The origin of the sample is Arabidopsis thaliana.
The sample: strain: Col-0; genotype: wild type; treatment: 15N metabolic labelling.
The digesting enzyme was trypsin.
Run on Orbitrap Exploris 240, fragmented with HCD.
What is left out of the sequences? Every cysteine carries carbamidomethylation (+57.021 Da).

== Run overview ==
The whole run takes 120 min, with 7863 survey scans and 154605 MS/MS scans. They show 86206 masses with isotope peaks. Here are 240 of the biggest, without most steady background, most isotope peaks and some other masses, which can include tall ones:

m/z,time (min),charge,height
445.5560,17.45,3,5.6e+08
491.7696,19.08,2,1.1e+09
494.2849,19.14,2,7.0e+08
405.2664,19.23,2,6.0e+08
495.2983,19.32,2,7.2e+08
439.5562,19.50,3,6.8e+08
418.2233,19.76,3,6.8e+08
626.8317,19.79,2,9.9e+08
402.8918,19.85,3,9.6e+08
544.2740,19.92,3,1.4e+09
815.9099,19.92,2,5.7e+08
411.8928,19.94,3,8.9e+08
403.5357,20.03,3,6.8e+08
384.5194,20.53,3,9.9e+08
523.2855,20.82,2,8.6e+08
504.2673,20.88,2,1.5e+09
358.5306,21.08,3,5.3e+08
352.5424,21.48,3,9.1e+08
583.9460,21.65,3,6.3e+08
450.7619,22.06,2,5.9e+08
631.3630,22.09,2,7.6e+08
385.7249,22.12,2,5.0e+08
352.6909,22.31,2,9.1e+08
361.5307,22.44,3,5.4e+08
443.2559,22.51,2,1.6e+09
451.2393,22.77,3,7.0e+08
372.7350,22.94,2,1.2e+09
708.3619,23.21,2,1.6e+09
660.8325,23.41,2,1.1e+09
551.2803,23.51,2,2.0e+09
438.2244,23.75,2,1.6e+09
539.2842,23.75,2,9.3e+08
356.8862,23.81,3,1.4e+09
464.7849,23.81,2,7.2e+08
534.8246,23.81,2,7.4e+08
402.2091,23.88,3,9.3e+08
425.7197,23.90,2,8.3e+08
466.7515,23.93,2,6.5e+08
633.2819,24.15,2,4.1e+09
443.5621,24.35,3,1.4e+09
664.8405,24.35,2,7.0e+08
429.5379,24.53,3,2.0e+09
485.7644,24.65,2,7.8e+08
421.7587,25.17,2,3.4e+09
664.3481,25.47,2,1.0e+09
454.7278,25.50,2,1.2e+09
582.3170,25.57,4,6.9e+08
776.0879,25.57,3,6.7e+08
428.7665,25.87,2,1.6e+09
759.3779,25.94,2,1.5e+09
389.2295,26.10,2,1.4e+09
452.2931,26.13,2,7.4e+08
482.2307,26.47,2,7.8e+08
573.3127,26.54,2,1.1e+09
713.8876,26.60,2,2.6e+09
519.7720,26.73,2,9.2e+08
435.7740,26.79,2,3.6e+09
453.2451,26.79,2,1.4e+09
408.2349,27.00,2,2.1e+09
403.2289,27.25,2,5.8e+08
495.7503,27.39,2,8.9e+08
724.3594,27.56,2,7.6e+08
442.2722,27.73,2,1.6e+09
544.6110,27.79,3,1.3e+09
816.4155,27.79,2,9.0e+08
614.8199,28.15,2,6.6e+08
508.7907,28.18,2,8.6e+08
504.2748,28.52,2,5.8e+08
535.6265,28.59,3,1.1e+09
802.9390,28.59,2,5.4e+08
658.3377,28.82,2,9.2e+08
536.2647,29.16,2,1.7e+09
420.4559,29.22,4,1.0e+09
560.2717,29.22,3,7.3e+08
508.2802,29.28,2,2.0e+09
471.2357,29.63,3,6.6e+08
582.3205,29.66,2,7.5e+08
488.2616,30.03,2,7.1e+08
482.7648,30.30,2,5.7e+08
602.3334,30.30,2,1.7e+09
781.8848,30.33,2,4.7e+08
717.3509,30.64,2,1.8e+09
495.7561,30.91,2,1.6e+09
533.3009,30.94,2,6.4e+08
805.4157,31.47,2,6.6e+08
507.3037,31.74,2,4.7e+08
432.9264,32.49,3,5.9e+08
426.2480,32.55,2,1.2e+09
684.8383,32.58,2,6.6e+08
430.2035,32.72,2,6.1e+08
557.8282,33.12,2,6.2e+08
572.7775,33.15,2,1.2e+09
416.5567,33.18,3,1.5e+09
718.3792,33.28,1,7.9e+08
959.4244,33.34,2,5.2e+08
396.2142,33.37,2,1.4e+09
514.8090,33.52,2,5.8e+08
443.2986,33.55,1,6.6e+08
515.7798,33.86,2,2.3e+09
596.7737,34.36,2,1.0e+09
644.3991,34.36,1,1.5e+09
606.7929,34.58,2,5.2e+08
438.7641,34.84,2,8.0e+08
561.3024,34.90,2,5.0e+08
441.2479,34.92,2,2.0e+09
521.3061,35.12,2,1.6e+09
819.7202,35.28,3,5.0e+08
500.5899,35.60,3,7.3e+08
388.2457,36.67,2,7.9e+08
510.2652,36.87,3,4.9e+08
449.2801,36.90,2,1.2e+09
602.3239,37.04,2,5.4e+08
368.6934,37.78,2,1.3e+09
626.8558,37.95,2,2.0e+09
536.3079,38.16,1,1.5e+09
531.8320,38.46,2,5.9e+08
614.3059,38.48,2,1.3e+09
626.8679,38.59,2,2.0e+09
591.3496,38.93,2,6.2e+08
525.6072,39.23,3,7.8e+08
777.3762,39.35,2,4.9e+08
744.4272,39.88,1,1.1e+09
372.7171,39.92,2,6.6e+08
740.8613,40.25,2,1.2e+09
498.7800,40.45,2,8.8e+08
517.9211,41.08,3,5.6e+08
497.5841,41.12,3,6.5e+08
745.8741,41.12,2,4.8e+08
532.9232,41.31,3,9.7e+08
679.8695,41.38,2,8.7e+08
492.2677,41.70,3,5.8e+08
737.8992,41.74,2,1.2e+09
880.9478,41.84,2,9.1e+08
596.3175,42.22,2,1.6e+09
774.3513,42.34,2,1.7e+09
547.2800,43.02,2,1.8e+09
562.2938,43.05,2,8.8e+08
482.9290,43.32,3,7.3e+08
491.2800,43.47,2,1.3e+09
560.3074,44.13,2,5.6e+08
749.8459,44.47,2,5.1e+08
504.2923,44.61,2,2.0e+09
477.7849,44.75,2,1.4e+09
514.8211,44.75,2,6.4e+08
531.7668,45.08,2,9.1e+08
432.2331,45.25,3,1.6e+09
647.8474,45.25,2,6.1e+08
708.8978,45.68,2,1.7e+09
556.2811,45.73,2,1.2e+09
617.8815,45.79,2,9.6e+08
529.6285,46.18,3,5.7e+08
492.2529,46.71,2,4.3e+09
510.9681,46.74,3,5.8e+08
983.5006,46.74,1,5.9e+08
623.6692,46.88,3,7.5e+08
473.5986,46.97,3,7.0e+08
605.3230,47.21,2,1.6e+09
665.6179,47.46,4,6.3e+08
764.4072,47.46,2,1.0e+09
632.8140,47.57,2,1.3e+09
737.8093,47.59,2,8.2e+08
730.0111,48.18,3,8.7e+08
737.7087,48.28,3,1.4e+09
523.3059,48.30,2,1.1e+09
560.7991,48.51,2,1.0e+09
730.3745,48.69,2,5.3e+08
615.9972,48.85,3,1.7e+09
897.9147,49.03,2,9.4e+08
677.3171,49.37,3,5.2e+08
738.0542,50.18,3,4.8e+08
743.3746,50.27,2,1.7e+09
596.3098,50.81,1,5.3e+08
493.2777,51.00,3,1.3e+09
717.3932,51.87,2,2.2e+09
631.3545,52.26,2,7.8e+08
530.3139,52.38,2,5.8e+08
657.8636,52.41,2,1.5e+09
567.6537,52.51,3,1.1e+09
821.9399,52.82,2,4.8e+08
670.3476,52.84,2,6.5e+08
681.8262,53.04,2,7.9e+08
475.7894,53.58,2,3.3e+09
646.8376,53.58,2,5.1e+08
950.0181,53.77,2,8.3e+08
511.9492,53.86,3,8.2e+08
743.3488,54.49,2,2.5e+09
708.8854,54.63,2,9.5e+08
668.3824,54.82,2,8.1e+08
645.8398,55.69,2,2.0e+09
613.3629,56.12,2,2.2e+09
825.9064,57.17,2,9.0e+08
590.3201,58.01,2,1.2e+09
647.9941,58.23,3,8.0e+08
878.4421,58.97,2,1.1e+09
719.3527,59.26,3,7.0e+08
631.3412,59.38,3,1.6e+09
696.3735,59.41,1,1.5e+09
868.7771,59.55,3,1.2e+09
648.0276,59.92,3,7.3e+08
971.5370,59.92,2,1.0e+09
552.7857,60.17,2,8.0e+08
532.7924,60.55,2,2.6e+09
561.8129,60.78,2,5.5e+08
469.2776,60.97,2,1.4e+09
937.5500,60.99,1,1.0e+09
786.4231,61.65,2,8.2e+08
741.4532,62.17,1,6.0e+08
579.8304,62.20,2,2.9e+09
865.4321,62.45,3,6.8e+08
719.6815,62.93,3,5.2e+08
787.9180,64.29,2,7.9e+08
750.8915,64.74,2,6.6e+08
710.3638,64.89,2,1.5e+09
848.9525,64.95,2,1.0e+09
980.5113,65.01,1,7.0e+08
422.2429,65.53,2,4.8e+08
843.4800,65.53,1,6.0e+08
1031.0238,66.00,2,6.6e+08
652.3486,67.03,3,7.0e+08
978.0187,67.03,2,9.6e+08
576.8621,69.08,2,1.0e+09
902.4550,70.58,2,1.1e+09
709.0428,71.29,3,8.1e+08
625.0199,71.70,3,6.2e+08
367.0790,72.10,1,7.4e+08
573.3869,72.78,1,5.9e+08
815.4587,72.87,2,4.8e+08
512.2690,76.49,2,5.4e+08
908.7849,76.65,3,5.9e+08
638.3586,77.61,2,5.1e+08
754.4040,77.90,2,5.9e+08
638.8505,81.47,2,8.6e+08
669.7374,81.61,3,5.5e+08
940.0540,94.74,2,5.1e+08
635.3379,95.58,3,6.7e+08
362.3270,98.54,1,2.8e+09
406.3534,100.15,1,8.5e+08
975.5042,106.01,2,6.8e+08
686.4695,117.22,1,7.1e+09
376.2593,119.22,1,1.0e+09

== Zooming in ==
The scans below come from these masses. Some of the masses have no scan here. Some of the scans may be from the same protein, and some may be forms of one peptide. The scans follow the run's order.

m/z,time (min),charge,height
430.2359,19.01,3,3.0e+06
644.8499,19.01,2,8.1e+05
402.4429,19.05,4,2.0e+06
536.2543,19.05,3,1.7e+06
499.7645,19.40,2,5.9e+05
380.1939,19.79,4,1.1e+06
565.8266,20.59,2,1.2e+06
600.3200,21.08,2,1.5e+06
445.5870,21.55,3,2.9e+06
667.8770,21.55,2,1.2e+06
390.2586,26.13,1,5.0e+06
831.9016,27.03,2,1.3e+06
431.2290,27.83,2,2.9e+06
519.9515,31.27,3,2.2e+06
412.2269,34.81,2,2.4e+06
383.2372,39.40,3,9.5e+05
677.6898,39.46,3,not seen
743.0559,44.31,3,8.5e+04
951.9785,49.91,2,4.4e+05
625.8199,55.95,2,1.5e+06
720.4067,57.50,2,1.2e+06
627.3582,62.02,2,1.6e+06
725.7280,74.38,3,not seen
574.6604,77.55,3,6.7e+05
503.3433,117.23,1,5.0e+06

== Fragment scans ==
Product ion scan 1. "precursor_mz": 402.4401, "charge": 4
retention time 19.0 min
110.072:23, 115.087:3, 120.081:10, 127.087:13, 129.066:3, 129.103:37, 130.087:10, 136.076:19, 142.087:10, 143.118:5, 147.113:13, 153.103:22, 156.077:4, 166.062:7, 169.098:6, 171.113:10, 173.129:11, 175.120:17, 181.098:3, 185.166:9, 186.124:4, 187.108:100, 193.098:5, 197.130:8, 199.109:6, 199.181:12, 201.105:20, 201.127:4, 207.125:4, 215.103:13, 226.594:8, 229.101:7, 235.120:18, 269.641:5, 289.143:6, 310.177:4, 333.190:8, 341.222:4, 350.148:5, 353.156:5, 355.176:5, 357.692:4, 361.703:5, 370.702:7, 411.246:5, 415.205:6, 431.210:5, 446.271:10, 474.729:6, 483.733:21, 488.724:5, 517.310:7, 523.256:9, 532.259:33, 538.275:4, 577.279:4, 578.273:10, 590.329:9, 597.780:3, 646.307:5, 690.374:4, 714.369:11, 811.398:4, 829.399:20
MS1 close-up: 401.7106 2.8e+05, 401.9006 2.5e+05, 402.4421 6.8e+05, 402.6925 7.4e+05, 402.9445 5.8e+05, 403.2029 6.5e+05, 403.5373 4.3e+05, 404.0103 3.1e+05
Peptide: DVTPMPHN(deam)GCRPPK
Confidence in the match: almost certain, 99%
Other possibilities: none
Peaks accounted for:
110.07 imm(H)
129.10 y1-H2O+
130.09 y1-NH3+
147.11 y1+
171.11 y3++
181.10 int. TP-H2O
187.11 a2+
199.11 int. TP
201.11 int. PM-CO
207.13 int. PH-CO
215.10 b2+
229.10 int. PM
235.12 int. PH
341.22 y3+
350.15 int. PHN(deam)
355.18 y9+++
357.69 y6++
415.21 y7++
431.21 y11+++
483.73 y8++
532.26 y9++
597.78 y10++
646.31 y11++
714.37 y6+
829.40 y7+

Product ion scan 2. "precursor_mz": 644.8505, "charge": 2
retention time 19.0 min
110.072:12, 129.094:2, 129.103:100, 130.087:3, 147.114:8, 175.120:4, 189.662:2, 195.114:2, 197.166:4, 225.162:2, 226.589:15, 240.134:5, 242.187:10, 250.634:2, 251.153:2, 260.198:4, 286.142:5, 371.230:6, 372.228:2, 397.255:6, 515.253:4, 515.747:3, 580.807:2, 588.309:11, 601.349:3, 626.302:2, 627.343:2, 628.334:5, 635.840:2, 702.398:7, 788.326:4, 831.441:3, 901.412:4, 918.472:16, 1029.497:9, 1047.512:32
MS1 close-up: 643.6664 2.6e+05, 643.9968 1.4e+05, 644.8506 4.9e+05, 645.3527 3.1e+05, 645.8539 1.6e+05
Peptide: LKESETGFHLK
Confidence in the match: almost certain, 99%
Other possibilities: none
Peaks accounted for:
110.07 imm(H)
129.10 y1-H2O+
130.09 y1-NH3+
147.11 y1+
225.16 b2-NH3+
242.19 b2+
251.15 int. HL
260.20 y2+
371.23 b3+
397.26 y3+
515.25 b9++
515.75 y9-NH3++
588.31 y10++
601.35 y5+
635.84 precursor-H2O++
702.40 y6+
831.44 y7+
918.47 y8+
1029.50 b9+
1047.51 y9+

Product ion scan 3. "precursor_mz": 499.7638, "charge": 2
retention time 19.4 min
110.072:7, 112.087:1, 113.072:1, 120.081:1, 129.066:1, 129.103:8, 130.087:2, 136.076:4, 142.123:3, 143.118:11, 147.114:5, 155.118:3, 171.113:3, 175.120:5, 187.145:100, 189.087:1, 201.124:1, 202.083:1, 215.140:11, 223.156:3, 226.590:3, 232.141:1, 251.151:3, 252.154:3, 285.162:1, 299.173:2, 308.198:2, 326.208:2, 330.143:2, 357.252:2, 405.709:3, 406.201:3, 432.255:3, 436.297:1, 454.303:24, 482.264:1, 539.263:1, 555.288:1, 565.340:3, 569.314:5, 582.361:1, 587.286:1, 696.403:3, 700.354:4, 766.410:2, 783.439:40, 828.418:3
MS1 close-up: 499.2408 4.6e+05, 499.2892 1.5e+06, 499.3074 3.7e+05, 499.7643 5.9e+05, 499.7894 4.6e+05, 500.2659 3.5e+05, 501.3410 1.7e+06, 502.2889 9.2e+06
Peptide: GLQMHSLGR
Confidence in the match: almost certain, 99%
Other possibilities: none
Peaks accounted for:
110.07 imm(H)
112.09 imm(R-NH3)
143.12 a2+
171.11 b2+
175.12 y1+
232.14 y2+
285.16 y5++
299.17 b3+
405.71 y7-H2O++
406.20 y7-NH3++
432.26 y4+
569.31 y5+
700.35 y6+
828.42 y7+
Probable co-eluting peptide: TISNQPPLK (2+, m/z 499.29): y1+ 147.11, b2+ 215.14, y3+ 357.25, y4+ 454.30, y5+ 582.36, y6+ 696.40, y7+ 783.44

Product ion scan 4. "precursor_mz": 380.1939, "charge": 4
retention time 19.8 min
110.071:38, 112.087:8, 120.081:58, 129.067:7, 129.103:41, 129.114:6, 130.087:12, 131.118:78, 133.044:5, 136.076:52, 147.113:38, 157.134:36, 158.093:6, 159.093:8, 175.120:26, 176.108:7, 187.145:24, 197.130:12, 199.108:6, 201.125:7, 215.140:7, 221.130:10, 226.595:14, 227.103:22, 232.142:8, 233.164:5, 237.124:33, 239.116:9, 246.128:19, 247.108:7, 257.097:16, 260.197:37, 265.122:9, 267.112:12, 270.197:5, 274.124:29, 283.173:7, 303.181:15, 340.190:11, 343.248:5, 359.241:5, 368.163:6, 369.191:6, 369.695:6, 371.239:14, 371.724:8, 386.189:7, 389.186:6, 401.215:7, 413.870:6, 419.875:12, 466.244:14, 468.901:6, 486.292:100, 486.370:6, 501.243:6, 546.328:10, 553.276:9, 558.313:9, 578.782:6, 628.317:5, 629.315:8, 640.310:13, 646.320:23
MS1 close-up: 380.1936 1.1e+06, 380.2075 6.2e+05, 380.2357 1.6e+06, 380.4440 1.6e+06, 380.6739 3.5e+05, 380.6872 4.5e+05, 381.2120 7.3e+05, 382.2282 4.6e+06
Peptide: IFTHEIHSSYAGR
Confidence in the match: almost certain, 99%
Other possibilities: none
Peaks accounted for:
110.07 imm(H)
112.09 imm(R-NH3)
120.08 imm(F)
129.11 imm(R)
136.08 imm(Y)
158.09 y1-NH3+
175.12 y1+
232.14 y2+
233.16 a2+
303.18 y3+
386.19 y10+++
389.19 y7++
419.88 y11+++
466.24 y4+
468.90 y12+++
501.24 y9-H2O++
553.28 y5+
578.78 y10++
628.32 b5+
629.32 y11++
640.31 y6+

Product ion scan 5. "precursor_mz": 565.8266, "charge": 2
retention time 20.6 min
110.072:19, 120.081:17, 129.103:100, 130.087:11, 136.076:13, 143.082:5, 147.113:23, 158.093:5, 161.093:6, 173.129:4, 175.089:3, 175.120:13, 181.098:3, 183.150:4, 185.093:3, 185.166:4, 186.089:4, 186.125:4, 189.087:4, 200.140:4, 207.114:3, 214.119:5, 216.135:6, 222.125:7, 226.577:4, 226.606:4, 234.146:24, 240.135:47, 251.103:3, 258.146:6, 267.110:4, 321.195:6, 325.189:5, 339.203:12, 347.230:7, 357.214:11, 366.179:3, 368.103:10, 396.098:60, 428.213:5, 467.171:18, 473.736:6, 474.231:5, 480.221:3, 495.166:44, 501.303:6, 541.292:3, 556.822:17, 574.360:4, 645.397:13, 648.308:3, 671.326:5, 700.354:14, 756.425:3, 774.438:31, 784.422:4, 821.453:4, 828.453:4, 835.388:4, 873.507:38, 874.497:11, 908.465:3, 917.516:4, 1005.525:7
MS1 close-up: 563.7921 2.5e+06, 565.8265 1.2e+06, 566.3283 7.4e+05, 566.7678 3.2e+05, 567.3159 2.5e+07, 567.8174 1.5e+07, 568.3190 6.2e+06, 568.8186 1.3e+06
Peptide: EKVEANLLSK
Confidence in the match: almost certain, 99%
Other possibilities: none
Peaks accounted for:
129.10 y1-H2O+
130.09 y1-NH3+
147.11 y1+
216.14 y2-H2O+
234.15 y2+
240.14 b2-H2O+
258.15 b2+
339.20 b3-H2O+
347.23 y3+
357.21 b3+
428.21 int. EANL
501.30 y9++
556.82 precursor-H2O++
574.36 y5+
645.40 y6+
756.43 y7-H2O+
774.44 y7+
784.42 b7+
873.51 y8+

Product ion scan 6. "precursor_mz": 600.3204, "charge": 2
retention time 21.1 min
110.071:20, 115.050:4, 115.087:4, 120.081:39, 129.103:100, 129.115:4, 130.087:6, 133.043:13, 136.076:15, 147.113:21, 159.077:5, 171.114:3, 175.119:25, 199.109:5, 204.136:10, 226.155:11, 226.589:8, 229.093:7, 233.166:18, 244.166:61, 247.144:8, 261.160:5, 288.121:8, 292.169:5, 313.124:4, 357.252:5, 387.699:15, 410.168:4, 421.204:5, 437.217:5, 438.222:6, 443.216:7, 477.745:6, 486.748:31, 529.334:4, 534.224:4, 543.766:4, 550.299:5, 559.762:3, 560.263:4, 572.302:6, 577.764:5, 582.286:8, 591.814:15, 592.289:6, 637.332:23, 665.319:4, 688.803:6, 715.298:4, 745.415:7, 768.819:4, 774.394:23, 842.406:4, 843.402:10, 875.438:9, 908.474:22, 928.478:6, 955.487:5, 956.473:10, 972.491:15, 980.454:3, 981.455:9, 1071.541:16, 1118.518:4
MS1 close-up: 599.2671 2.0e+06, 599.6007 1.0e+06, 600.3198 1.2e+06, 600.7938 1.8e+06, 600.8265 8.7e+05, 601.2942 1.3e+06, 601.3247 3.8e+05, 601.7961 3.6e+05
Peptide: KYYTDTALPK
Confidence in the match: almost certain, 99%
Other possibilities: none
Peaks accounted for:
129.10 y1-H2O+
130.09 y1-NH3+
136.08 imm(Y)
147.11 y1+
226.16 y2-H2O+
244.17 y2+
288.12 int. DTA
292.17 b2+
357.25 y3+
437.22 b3-H2O+
529.33 y5+
591.81 precursor-NH3++
745.42 y7+
843.40 b7+
908.47 y8+
928.48 a8+
956.47 b8+
1071.54 y9+
Probable co-eluting peptide: GGNPTHSIFDR (2+, m/z 600.79): b2+ 115.05, y1+ 175.12, b3+ 229.09, y4+ 550.30, y5+ 637.33, y6+ 774.39, y7+ 875.44, y8+ 972.49

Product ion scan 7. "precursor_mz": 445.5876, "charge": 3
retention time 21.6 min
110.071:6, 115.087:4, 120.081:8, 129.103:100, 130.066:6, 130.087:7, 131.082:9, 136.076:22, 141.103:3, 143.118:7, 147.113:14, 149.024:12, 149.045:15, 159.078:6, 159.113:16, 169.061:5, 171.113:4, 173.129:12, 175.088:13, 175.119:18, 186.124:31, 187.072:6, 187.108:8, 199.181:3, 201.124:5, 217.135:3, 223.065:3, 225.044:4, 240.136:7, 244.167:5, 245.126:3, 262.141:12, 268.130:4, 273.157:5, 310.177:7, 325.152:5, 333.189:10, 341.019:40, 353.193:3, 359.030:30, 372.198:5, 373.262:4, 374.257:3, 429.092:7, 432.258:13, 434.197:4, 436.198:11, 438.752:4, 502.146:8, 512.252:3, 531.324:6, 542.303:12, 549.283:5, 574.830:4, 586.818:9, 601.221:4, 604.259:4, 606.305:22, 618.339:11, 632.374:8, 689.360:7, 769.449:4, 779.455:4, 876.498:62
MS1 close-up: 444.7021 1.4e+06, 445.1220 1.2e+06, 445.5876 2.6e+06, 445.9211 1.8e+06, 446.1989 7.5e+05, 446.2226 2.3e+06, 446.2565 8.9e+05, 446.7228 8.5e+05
Peptide: VSSGKPFTVVASR
Confidence in the match: almost certain, 99%
Other possibilities: none
Peaks accounted for:
120.08 imm(F)
159.11 a2+
175.12 y1+
187.11 b2+
245.13 y2-NH3+
273.16 int. SGK
333.19 y3+
432.26 y4+
438.75 y8++
531.32 y5+
574.83 y11++
618.34 y12++
632.37 y6+
876.50 y8+

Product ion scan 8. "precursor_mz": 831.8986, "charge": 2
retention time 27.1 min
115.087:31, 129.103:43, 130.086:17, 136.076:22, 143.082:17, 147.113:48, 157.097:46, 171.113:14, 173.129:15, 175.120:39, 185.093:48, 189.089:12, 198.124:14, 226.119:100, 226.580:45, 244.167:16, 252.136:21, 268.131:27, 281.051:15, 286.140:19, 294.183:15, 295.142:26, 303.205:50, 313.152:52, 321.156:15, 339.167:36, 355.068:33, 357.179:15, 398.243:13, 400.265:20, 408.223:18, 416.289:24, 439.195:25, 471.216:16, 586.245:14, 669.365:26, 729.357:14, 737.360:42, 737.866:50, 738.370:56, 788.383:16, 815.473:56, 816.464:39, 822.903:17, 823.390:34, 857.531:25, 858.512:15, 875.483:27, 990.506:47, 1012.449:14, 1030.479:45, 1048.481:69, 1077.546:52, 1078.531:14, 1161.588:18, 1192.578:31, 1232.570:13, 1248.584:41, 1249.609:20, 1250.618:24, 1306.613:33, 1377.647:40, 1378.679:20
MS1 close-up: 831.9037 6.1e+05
Peptide: SPTANDSN(deam)GSESVIGVK
Confidence in the match: almost certain, 98%
Other possibilities: none
Peaks accounted for:
129.10 y1-H2O+
130.09 y1-NH3+
147.11 y1+
157.10 a2+
185.09 b2+
268.13 b3-H2O+
286.14 b3+
303.21 y3+
339.17 b4-H2O+
357.18 b4+
416.29 y4+
471.22 b5+
586.25 b6+
788.38 y16++
822.90 precursor-H2O++
823.39 precursor-NH3++
875.48 y9+
990.51 y10+
1077.55 y11+
1192.58 y12+
1306.61 y13+
1377.65 y14+

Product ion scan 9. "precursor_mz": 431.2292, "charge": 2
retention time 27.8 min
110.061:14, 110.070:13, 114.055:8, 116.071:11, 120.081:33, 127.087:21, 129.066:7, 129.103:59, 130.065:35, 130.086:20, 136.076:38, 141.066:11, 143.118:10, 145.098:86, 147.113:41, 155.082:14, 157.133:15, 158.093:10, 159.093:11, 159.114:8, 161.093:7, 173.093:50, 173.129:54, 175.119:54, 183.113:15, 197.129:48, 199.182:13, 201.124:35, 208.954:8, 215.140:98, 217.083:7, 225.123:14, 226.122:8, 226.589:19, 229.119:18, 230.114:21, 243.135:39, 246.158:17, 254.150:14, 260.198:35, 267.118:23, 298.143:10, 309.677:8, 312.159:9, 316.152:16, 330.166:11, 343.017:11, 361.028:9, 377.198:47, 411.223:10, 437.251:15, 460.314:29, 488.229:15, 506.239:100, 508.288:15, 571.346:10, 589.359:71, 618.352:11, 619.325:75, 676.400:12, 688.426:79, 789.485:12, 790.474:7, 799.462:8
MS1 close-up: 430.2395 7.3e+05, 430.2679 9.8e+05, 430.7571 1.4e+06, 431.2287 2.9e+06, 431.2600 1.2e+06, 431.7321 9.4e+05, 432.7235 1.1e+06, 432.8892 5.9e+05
Peptide: ELIEMAR
Confidence in the match: almost certain, 98%
Other possibilities: none
Peaks accounted for:
158.09 y1-NH3+
175.12 y1+
215.14 a2+
225.12 b2-H2O+
243.14 b2+
246.16 y2+
377.20 y3+
488.23 y4-H2O+
506.24 y4+
619.33 y5+

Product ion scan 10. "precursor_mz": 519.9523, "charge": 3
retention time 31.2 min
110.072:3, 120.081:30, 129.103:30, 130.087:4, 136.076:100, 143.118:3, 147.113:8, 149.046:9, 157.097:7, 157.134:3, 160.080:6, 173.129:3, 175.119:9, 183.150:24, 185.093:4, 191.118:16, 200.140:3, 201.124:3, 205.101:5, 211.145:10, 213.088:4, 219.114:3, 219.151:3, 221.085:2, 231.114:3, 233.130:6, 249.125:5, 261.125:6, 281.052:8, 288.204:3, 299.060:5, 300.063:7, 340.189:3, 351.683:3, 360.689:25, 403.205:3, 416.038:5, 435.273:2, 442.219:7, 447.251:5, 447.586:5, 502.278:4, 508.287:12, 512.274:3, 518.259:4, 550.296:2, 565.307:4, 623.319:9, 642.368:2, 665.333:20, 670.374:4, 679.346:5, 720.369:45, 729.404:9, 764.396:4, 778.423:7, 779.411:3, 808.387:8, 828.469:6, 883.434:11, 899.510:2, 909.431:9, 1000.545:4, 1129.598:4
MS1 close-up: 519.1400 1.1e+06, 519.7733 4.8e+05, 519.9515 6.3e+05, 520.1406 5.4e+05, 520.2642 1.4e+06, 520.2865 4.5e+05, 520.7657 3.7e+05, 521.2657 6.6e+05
Peptide: AFPIETAVSNARPGK
Confidence in the match: almost certain, 99%
Other possibilities: none
Peaks accounted for:
120.08 imm(F)
129.10 y1-H2O+
130.09 y1-NH3+
147.11 y1+
191.12 a2+
219.11 b2+
447.25 y13+++
447.59 y13+++ iso1
565.31 y11++
642.37 y6+
670.37 y13++
729.40 y7+
828.47 y8+
899.51 y9+
1000.55 y10+
1129.60 y11+

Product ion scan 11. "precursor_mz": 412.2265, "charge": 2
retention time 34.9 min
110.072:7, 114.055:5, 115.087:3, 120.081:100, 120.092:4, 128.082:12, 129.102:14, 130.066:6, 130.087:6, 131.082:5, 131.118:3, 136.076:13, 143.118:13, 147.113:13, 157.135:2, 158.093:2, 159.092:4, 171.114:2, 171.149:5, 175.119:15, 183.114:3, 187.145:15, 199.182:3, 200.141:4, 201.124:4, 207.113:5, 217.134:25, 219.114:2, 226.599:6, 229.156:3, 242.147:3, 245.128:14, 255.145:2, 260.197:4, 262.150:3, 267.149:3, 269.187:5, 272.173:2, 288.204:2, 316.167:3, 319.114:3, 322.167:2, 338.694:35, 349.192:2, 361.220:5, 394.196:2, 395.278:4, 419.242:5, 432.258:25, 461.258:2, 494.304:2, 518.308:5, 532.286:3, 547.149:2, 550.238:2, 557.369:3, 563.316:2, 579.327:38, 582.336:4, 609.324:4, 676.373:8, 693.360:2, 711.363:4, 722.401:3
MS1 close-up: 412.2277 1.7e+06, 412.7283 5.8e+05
Peptide: FPFAVSR
Confidence in the match: almost certain, 99%
Other possibilities: none
Peaks accounted for:
120.08 imm(F)
143.12 int. AV-CO
158.09 y1-NH3+
171.11 int. AV
175.12 y1+
217.13 a2+
219.11 int. FA
245.13 b2+
262.15 y2+
316.17 int. PFA
338.69 y6++
361.22 y3+
432.26 y4+
579.33 y5+
676.37 y6+

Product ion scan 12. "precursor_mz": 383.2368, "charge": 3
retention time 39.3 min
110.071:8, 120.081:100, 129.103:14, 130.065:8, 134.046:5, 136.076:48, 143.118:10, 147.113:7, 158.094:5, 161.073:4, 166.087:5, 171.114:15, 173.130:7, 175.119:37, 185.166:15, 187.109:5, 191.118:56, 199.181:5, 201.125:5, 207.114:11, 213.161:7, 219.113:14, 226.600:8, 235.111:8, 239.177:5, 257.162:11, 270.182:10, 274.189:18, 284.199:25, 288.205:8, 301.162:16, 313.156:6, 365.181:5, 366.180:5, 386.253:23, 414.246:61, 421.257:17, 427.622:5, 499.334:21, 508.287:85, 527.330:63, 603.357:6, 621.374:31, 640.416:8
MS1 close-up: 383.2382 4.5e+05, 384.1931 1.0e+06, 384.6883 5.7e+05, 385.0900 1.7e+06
Peptide: RSGILLSFVR
Confidence in the match: almost certain, 99%
Other possibilities: none
Peaks accounted for:
120.08 imm(F)
143.12 int. GI-CO
158.09 y1-NH3+
171.11 int. GI
173.13 int. LS-CO
175.12 y1+
201.13 int. LS
257.16 y2-NH3+
274.19 y2+
284.20 int. GIL
301.16 b3+
386.25 a4+
414.25 b4+
421.26 y3+
499.33 a5+
508.29 y4+
527.33 b5+
603.36 y5-H2O+
621.37 y5+
640.42 b6+

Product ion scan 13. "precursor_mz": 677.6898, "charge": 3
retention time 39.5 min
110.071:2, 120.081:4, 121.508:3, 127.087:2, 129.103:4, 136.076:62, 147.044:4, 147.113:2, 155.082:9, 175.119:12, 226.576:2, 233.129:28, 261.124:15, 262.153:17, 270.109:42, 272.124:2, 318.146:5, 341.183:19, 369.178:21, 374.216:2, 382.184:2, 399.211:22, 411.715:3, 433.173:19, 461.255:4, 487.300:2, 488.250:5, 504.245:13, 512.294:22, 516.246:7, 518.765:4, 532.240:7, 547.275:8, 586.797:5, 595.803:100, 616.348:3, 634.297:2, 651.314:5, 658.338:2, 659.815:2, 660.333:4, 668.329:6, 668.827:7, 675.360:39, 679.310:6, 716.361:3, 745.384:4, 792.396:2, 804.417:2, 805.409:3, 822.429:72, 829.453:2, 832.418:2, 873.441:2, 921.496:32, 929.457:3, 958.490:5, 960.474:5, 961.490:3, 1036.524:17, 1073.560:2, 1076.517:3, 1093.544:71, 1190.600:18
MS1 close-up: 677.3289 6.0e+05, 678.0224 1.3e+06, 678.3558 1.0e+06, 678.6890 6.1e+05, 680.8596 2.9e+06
Peptide: KSDGTQVLEISQEELAQR
Confidence in the match: highly likely, 90%
Other possibilities: none
Peaks accounted for:
175.12 y1+
374.22 y3+
487.30 y4+
616.35 y5+
658.34 y11++
716.36 b7+
745.38 y6+
822.43 y14++
829.45 b8+
873.44 y7+
958.49 b9+
960.47 y8+
1073.56 y9+

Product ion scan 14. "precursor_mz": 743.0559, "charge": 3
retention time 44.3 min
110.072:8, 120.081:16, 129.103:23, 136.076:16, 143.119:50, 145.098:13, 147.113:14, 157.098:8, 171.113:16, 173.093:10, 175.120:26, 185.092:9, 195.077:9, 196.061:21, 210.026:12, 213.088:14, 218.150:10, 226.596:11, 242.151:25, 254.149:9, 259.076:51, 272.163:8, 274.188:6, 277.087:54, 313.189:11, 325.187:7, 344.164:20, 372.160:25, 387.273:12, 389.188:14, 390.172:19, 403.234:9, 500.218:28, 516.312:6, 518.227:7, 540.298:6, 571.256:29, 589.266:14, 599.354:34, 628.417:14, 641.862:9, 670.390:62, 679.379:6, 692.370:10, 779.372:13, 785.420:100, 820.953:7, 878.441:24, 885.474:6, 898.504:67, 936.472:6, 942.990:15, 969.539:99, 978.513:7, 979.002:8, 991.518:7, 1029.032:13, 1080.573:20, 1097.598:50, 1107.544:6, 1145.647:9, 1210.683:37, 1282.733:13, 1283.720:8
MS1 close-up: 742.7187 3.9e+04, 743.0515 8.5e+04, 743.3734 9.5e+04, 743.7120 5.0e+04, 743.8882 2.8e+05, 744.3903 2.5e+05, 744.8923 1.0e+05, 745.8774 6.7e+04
Peptide: GITADESATVHDTSTLGVVVVR
Confidence in the match: almost certain, 99%
Other possibilities: none
Peaks accounted for:
110.07 imm(H)
143.12 a2+
171.11 b2+
175.12 y1+
254.15 b3-H2O+
272.16 b3+
274.19 y2+
325.19 b4-H2O+
628.42 y6+
641.86 y12++
820.95 y16++
885.47 y17++
942.99 y18++
978.51 y19++
1029.03 y20++
1145.65 y11+
Probable co-eluting peptide: EM(ox)IQAIDAPDIVR (2+, m/z 743.89): b2+ 277.09, y3+ 387.27, b3+ 390.17, b4+ 518.23, b5+ 589.27, y5+ 599.35, y6+ 670.39, y7+ 785.42, y8+ 898.50, y9+ 969.54, y10+ 1097.60, y11+ 1210.68

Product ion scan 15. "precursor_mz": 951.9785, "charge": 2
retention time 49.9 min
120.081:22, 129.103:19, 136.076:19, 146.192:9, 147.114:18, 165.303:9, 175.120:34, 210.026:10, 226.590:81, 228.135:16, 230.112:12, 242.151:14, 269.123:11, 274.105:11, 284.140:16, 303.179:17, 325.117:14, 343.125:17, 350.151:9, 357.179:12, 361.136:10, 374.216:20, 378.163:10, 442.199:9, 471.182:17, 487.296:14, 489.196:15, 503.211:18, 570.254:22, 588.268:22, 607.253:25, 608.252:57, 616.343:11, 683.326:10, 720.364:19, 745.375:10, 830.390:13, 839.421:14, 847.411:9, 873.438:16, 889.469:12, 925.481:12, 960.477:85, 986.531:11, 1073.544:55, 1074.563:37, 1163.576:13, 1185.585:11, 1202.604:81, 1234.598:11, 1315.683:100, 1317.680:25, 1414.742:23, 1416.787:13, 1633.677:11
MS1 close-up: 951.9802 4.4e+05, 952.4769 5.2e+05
Against scan 13, the neutral mass is about 128.11 Da lighter. Shared peaks include scan 13's y1+, y3+, y4+, y5+, y6+, y7+, y8+ and y9+. Shifted by that mass: that scan's b7+ to 588.27 (b6+ here), b9+ to 830.39 (b8+ here).
Peptide: SDGTQVLEISQEELAQR
Confidence in the match: almost certain, 99%
Other possibilities: none
Peaks accounted for:
175.12 y1+
228.14 int. QV
274.11 int. DGT
303.18 y2+
343.13 b4-H2O+
361.14 b4+
374.22 y3+
471.18 b5-H2O+
487.30 y4+
489.20 b5+
570.25 b6-H2O+
588.27 b6+
616.34 y5+
683.33 b7-H2O+
745.38 y6+
830.39 b8+
873.44 y7+
925.48 b9-H2O+
960.48 y8+
1073.54 y9+
1185.59 y10-NH3+
1202.60 y10+
1315.68 y11+
1414.74 y12+

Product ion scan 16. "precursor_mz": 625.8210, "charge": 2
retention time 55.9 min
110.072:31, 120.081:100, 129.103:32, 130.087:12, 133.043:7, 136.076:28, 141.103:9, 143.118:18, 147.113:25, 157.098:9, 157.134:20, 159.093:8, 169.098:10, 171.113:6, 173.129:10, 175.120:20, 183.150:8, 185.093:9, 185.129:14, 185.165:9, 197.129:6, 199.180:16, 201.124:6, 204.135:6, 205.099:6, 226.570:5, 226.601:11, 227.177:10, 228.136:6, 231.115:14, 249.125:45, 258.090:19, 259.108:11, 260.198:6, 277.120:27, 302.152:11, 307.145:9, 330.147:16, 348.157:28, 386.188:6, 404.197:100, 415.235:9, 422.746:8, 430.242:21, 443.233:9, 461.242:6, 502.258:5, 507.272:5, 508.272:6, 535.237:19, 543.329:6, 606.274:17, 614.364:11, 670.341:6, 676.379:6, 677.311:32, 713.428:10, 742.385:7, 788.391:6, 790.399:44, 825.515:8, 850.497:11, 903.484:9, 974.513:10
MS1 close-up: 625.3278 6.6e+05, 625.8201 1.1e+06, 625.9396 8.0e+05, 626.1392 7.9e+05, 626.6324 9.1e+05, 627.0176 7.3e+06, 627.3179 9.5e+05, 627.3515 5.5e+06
Peptide: EFAILAAMPCK
Confidence in the match: almost certain, 99%
Other possibilities: none
Peaks accounted for:
120.08 imm(F)
129.10 y1-H2O+
130.09 y1-NH3+
133.04 imm(C(cam))
147.11 y1+
157.13 int. AI-CO
185.13 int. AI
199.18 int. IL-CO
227.18 int. IL
249.13 a2+
258.09 int. PC
259.11 b2-H2O+
277.12 b2+
307.15 y2+
330.15 b3-H2O+
348.16 b3+
386.19 y3-H2O+
404.20 y3+
443.23 b4-H2O+
461.24 b4+
535.24 y4+
606.27 y5+
677.31 y6+
790.40 y7+
903.48 y8+
974.51 y9+

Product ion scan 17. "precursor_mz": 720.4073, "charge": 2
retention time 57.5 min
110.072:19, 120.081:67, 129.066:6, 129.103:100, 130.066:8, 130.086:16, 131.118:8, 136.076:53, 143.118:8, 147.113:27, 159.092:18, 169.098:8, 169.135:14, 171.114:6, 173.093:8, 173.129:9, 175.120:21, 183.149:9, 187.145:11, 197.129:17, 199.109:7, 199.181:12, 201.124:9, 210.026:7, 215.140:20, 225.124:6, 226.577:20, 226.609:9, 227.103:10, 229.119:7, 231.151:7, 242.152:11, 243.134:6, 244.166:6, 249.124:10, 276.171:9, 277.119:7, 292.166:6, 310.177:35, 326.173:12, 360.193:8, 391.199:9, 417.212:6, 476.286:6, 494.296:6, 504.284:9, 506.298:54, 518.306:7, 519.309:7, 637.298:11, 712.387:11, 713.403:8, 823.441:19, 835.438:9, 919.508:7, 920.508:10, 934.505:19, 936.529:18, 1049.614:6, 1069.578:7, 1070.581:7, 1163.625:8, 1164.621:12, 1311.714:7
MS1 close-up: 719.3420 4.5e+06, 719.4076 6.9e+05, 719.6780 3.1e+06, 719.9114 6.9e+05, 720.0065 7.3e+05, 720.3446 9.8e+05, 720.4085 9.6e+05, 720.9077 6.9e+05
Peptide: KFDIISMVPVYK
Confidence in the match: almost certain, 99%
Other possibilities: none
Peaks accounted for:
120.08 imm(F)
129.10 y1-H2O+
130.09 y1-NH3+
136.08 imm(Y)
147.11 y1+
169.14 int. VP-CO
173.13 int. IS-CO
197.13 int. VP
201.12 int. IS
229.12 int. DI
276.17 b2+
292.17 y2-H2O+
310.18 y2+
360.19 y6-NH3++
391.20 b3+
476.29 a4+
504.28 b4+
506.30 y4+
823.44 y7+
835.44 b7+
919.51 y8-NH3+
934.51 b8+
936.53 y8+
1049.61 y9+
1164.62 y10+
1311.71 y11+

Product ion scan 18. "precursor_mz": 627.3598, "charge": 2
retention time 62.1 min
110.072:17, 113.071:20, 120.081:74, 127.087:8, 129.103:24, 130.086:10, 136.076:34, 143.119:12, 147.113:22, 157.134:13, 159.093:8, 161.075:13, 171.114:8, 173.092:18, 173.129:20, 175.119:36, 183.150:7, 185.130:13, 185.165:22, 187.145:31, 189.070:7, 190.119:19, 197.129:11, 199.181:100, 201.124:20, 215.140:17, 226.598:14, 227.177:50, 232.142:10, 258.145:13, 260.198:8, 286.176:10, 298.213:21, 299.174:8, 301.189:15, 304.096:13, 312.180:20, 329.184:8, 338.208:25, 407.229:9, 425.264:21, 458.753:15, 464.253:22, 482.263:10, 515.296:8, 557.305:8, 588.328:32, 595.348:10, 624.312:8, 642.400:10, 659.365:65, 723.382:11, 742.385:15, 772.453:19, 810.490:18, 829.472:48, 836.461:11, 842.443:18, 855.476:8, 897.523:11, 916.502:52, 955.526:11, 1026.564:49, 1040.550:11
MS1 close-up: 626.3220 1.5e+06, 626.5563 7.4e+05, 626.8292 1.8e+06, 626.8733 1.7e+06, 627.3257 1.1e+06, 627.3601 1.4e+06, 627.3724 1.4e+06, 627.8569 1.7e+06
Peptide: (pyro)-QILSGLAYLHR
Confidence in the match: almost certain, 99%
Other possibilities: none
Peaks accounted for:
110.07 imm(H)
136.08 imm(Y)
175.12 y1+
197.13 a2+
258.15 int. LSG
312.18 y2+
329.18 int. SGLA
338.21 b3+
407.23 b4-H2O+
425.26 y3+
458.75 y8++
464.25 b5-H2O+
482.26 b5+
515.30 y9++
588.33 y4+
595.35 b6+
659.37 y5+
772.45 y6+
829.47 y7+
916.50 y8+
Probable co-eluting peptide: ILALNASYFLK (2+, m/z 626.87): y1+ 147.11, b2+ 227.18, y2+ 260.20, b3+ 298.21, y7+ 842.44, y8+ 955.53, y9+ 1026.56

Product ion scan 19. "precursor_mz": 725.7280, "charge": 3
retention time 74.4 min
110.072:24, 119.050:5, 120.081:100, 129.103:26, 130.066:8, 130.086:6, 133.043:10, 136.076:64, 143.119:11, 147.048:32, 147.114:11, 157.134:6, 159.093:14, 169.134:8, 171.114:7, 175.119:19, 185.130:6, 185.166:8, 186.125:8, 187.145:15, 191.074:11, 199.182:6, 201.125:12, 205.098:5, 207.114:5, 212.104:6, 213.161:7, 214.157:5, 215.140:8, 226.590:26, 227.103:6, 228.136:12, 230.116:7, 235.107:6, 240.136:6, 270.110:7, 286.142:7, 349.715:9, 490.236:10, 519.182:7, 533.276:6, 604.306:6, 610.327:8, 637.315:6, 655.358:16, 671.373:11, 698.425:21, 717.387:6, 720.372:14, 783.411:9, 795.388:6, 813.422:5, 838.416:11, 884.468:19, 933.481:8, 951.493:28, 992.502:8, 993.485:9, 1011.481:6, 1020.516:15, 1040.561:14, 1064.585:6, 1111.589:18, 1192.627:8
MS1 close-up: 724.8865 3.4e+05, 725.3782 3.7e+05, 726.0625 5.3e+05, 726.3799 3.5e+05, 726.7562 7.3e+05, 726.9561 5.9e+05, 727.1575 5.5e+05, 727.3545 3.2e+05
Peptide: TALSHVDNLIAGVTQGFLYR
Confidence in the match: highly likely, 90%
Other possibilities: none
Peaks accounted for:
110.07 imm(H)
120.08 imm(F)
136.08 imm(Y)
157.13 int. AL-CO
175.12 y1+
185.13 int. AL
201.13 int. LS
205.10 int. GF
212.10 int. TQ-H2O
228.14 int. NL
230.12 int. TQ
655.36 y5+
717.39 y13-H2O++
783.41 y6+
838.42 b8+
884.47 y7+
933.48 b9-H2O+
951.49 b9+
992.50 b19-NH3++
1040.56 y9+
1064.59 b10+
1111.59 y10+
1192.63 b12+

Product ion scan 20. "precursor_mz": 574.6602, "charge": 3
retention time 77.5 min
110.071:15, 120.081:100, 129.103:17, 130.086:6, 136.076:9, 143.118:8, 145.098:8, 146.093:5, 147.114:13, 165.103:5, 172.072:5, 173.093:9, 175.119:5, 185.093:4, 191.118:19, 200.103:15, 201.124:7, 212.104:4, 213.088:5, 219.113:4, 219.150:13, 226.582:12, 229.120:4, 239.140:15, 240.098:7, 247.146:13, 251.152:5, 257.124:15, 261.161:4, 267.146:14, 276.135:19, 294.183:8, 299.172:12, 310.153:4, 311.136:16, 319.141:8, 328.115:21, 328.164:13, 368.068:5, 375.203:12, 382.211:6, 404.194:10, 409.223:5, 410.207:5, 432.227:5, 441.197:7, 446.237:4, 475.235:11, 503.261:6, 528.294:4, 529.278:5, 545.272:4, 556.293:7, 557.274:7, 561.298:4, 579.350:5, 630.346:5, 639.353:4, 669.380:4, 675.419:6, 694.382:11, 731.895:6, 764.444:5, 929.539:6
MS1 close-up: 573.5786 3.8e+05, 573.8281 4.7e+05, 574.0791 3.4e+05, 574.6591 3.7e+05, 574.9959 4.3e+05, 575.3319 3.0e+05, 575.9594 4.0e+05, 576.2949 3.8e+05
Peptide: AFLLHSLFVDVSVFK
Confidence in the match: almost certain, 99%
Other possibilities: none
Peaks accounted for:
110.07 imm(H)
120.08 imm(F)
129.10 y1-H2O+
130.09 y1-NH3+
147.11 y1+
191.12 a2+
219.11 b2+
294.18 y2+
579.35 y5+
630.35 y11-H2O++
639.35 y11++
669.38 b6+
694.38 y6+
764.44 b7-H2O+
929.54 b8+

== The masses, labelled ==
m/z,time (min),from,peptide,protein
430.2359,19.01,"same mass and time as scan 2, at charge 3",LKESETGFHLK,REC2
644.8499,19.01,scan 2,LKESETGFHLK,REC2
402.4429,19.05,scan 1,DVTPMPHN(deam)GCRPPK,rps11
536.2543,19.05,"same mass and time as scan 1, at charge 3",DVTPMPHN(deam)GCRPPK,rps11
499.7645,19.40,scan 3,GLQMHSLGR,REC2
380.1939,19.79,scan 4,IFTHEIHSSYAGR,Translation initiation factor eIF2B subunit epsilon (O64760)
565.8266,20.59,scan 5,EKVEANLLSK,IQD2
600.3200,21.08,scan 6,KYYTDTALPK,REC2
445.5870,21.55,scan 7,VSSGKPFTVVASR,REC2
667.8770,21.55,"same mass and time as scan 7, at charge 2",VSSGKPFTVVASR,REC2
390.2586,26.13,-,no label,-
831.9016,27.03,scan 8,SPTANDSN(deam)GSESVIGVK,REC2
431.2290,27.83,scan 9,ELIEMAR,REC2 (or a close relative)
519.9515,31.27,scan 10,AFPIETAVSNARPGK,REC2
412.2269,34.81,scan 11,FPFAVSR,MKK5
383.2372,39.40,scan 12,RSGILLSFVR,rps11
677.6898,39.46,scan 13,KSDGTQVLEISQEELAQR,REC2
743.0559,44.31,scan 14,GITADESATVHDTSTLGVVVVR,REC2
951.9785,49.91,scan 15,SDGTQVLEISQEELAQR,REC2
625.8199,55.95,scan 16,EFAILAAMPCK,REC2
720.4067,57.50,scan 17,KFDIISMVPVYK,REC2
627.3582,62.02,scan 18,(pyro)-QILSGLAYLHR,MKK5
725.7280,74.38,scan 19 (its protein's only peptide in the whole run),TALSHVDNLIAGVTQGFLYR,RPL9D (rests on one peptide)
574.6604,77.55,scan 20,AFLLHSLFVDVSVFK,REC2
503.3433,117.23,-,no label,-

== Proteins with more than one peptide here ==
- Scans 1 and 12: 2 peptides of Small ribosomal subunit protein uS11c (rps11, P56802). These scans cover residues 111-134 of its 138 residues.
- Scans 2, 3, 6, 7, 8, 9, 10, 13, 14, 15, 16, 17 and 20: 13 peptides of Protein REDUCED CHLOROPLAST COVERAGE 2 (REC2, F4JKH6). These scans cover residues 242-254, 354-364, 376-390, 440-457, 462-483, 684-694, 698-714, 740-748, 872-883, 1469-1483 and 1501-1517 of its 1819 residues. 1 of the peptides could also come from a close relative.
- Scans 11 and 18: 2 peptides of Mitogen-activated protein kinase kinase 5 (MKK5, Q8RXG3). These scans cover residues 170-180 and 265-271 of its 348 residues.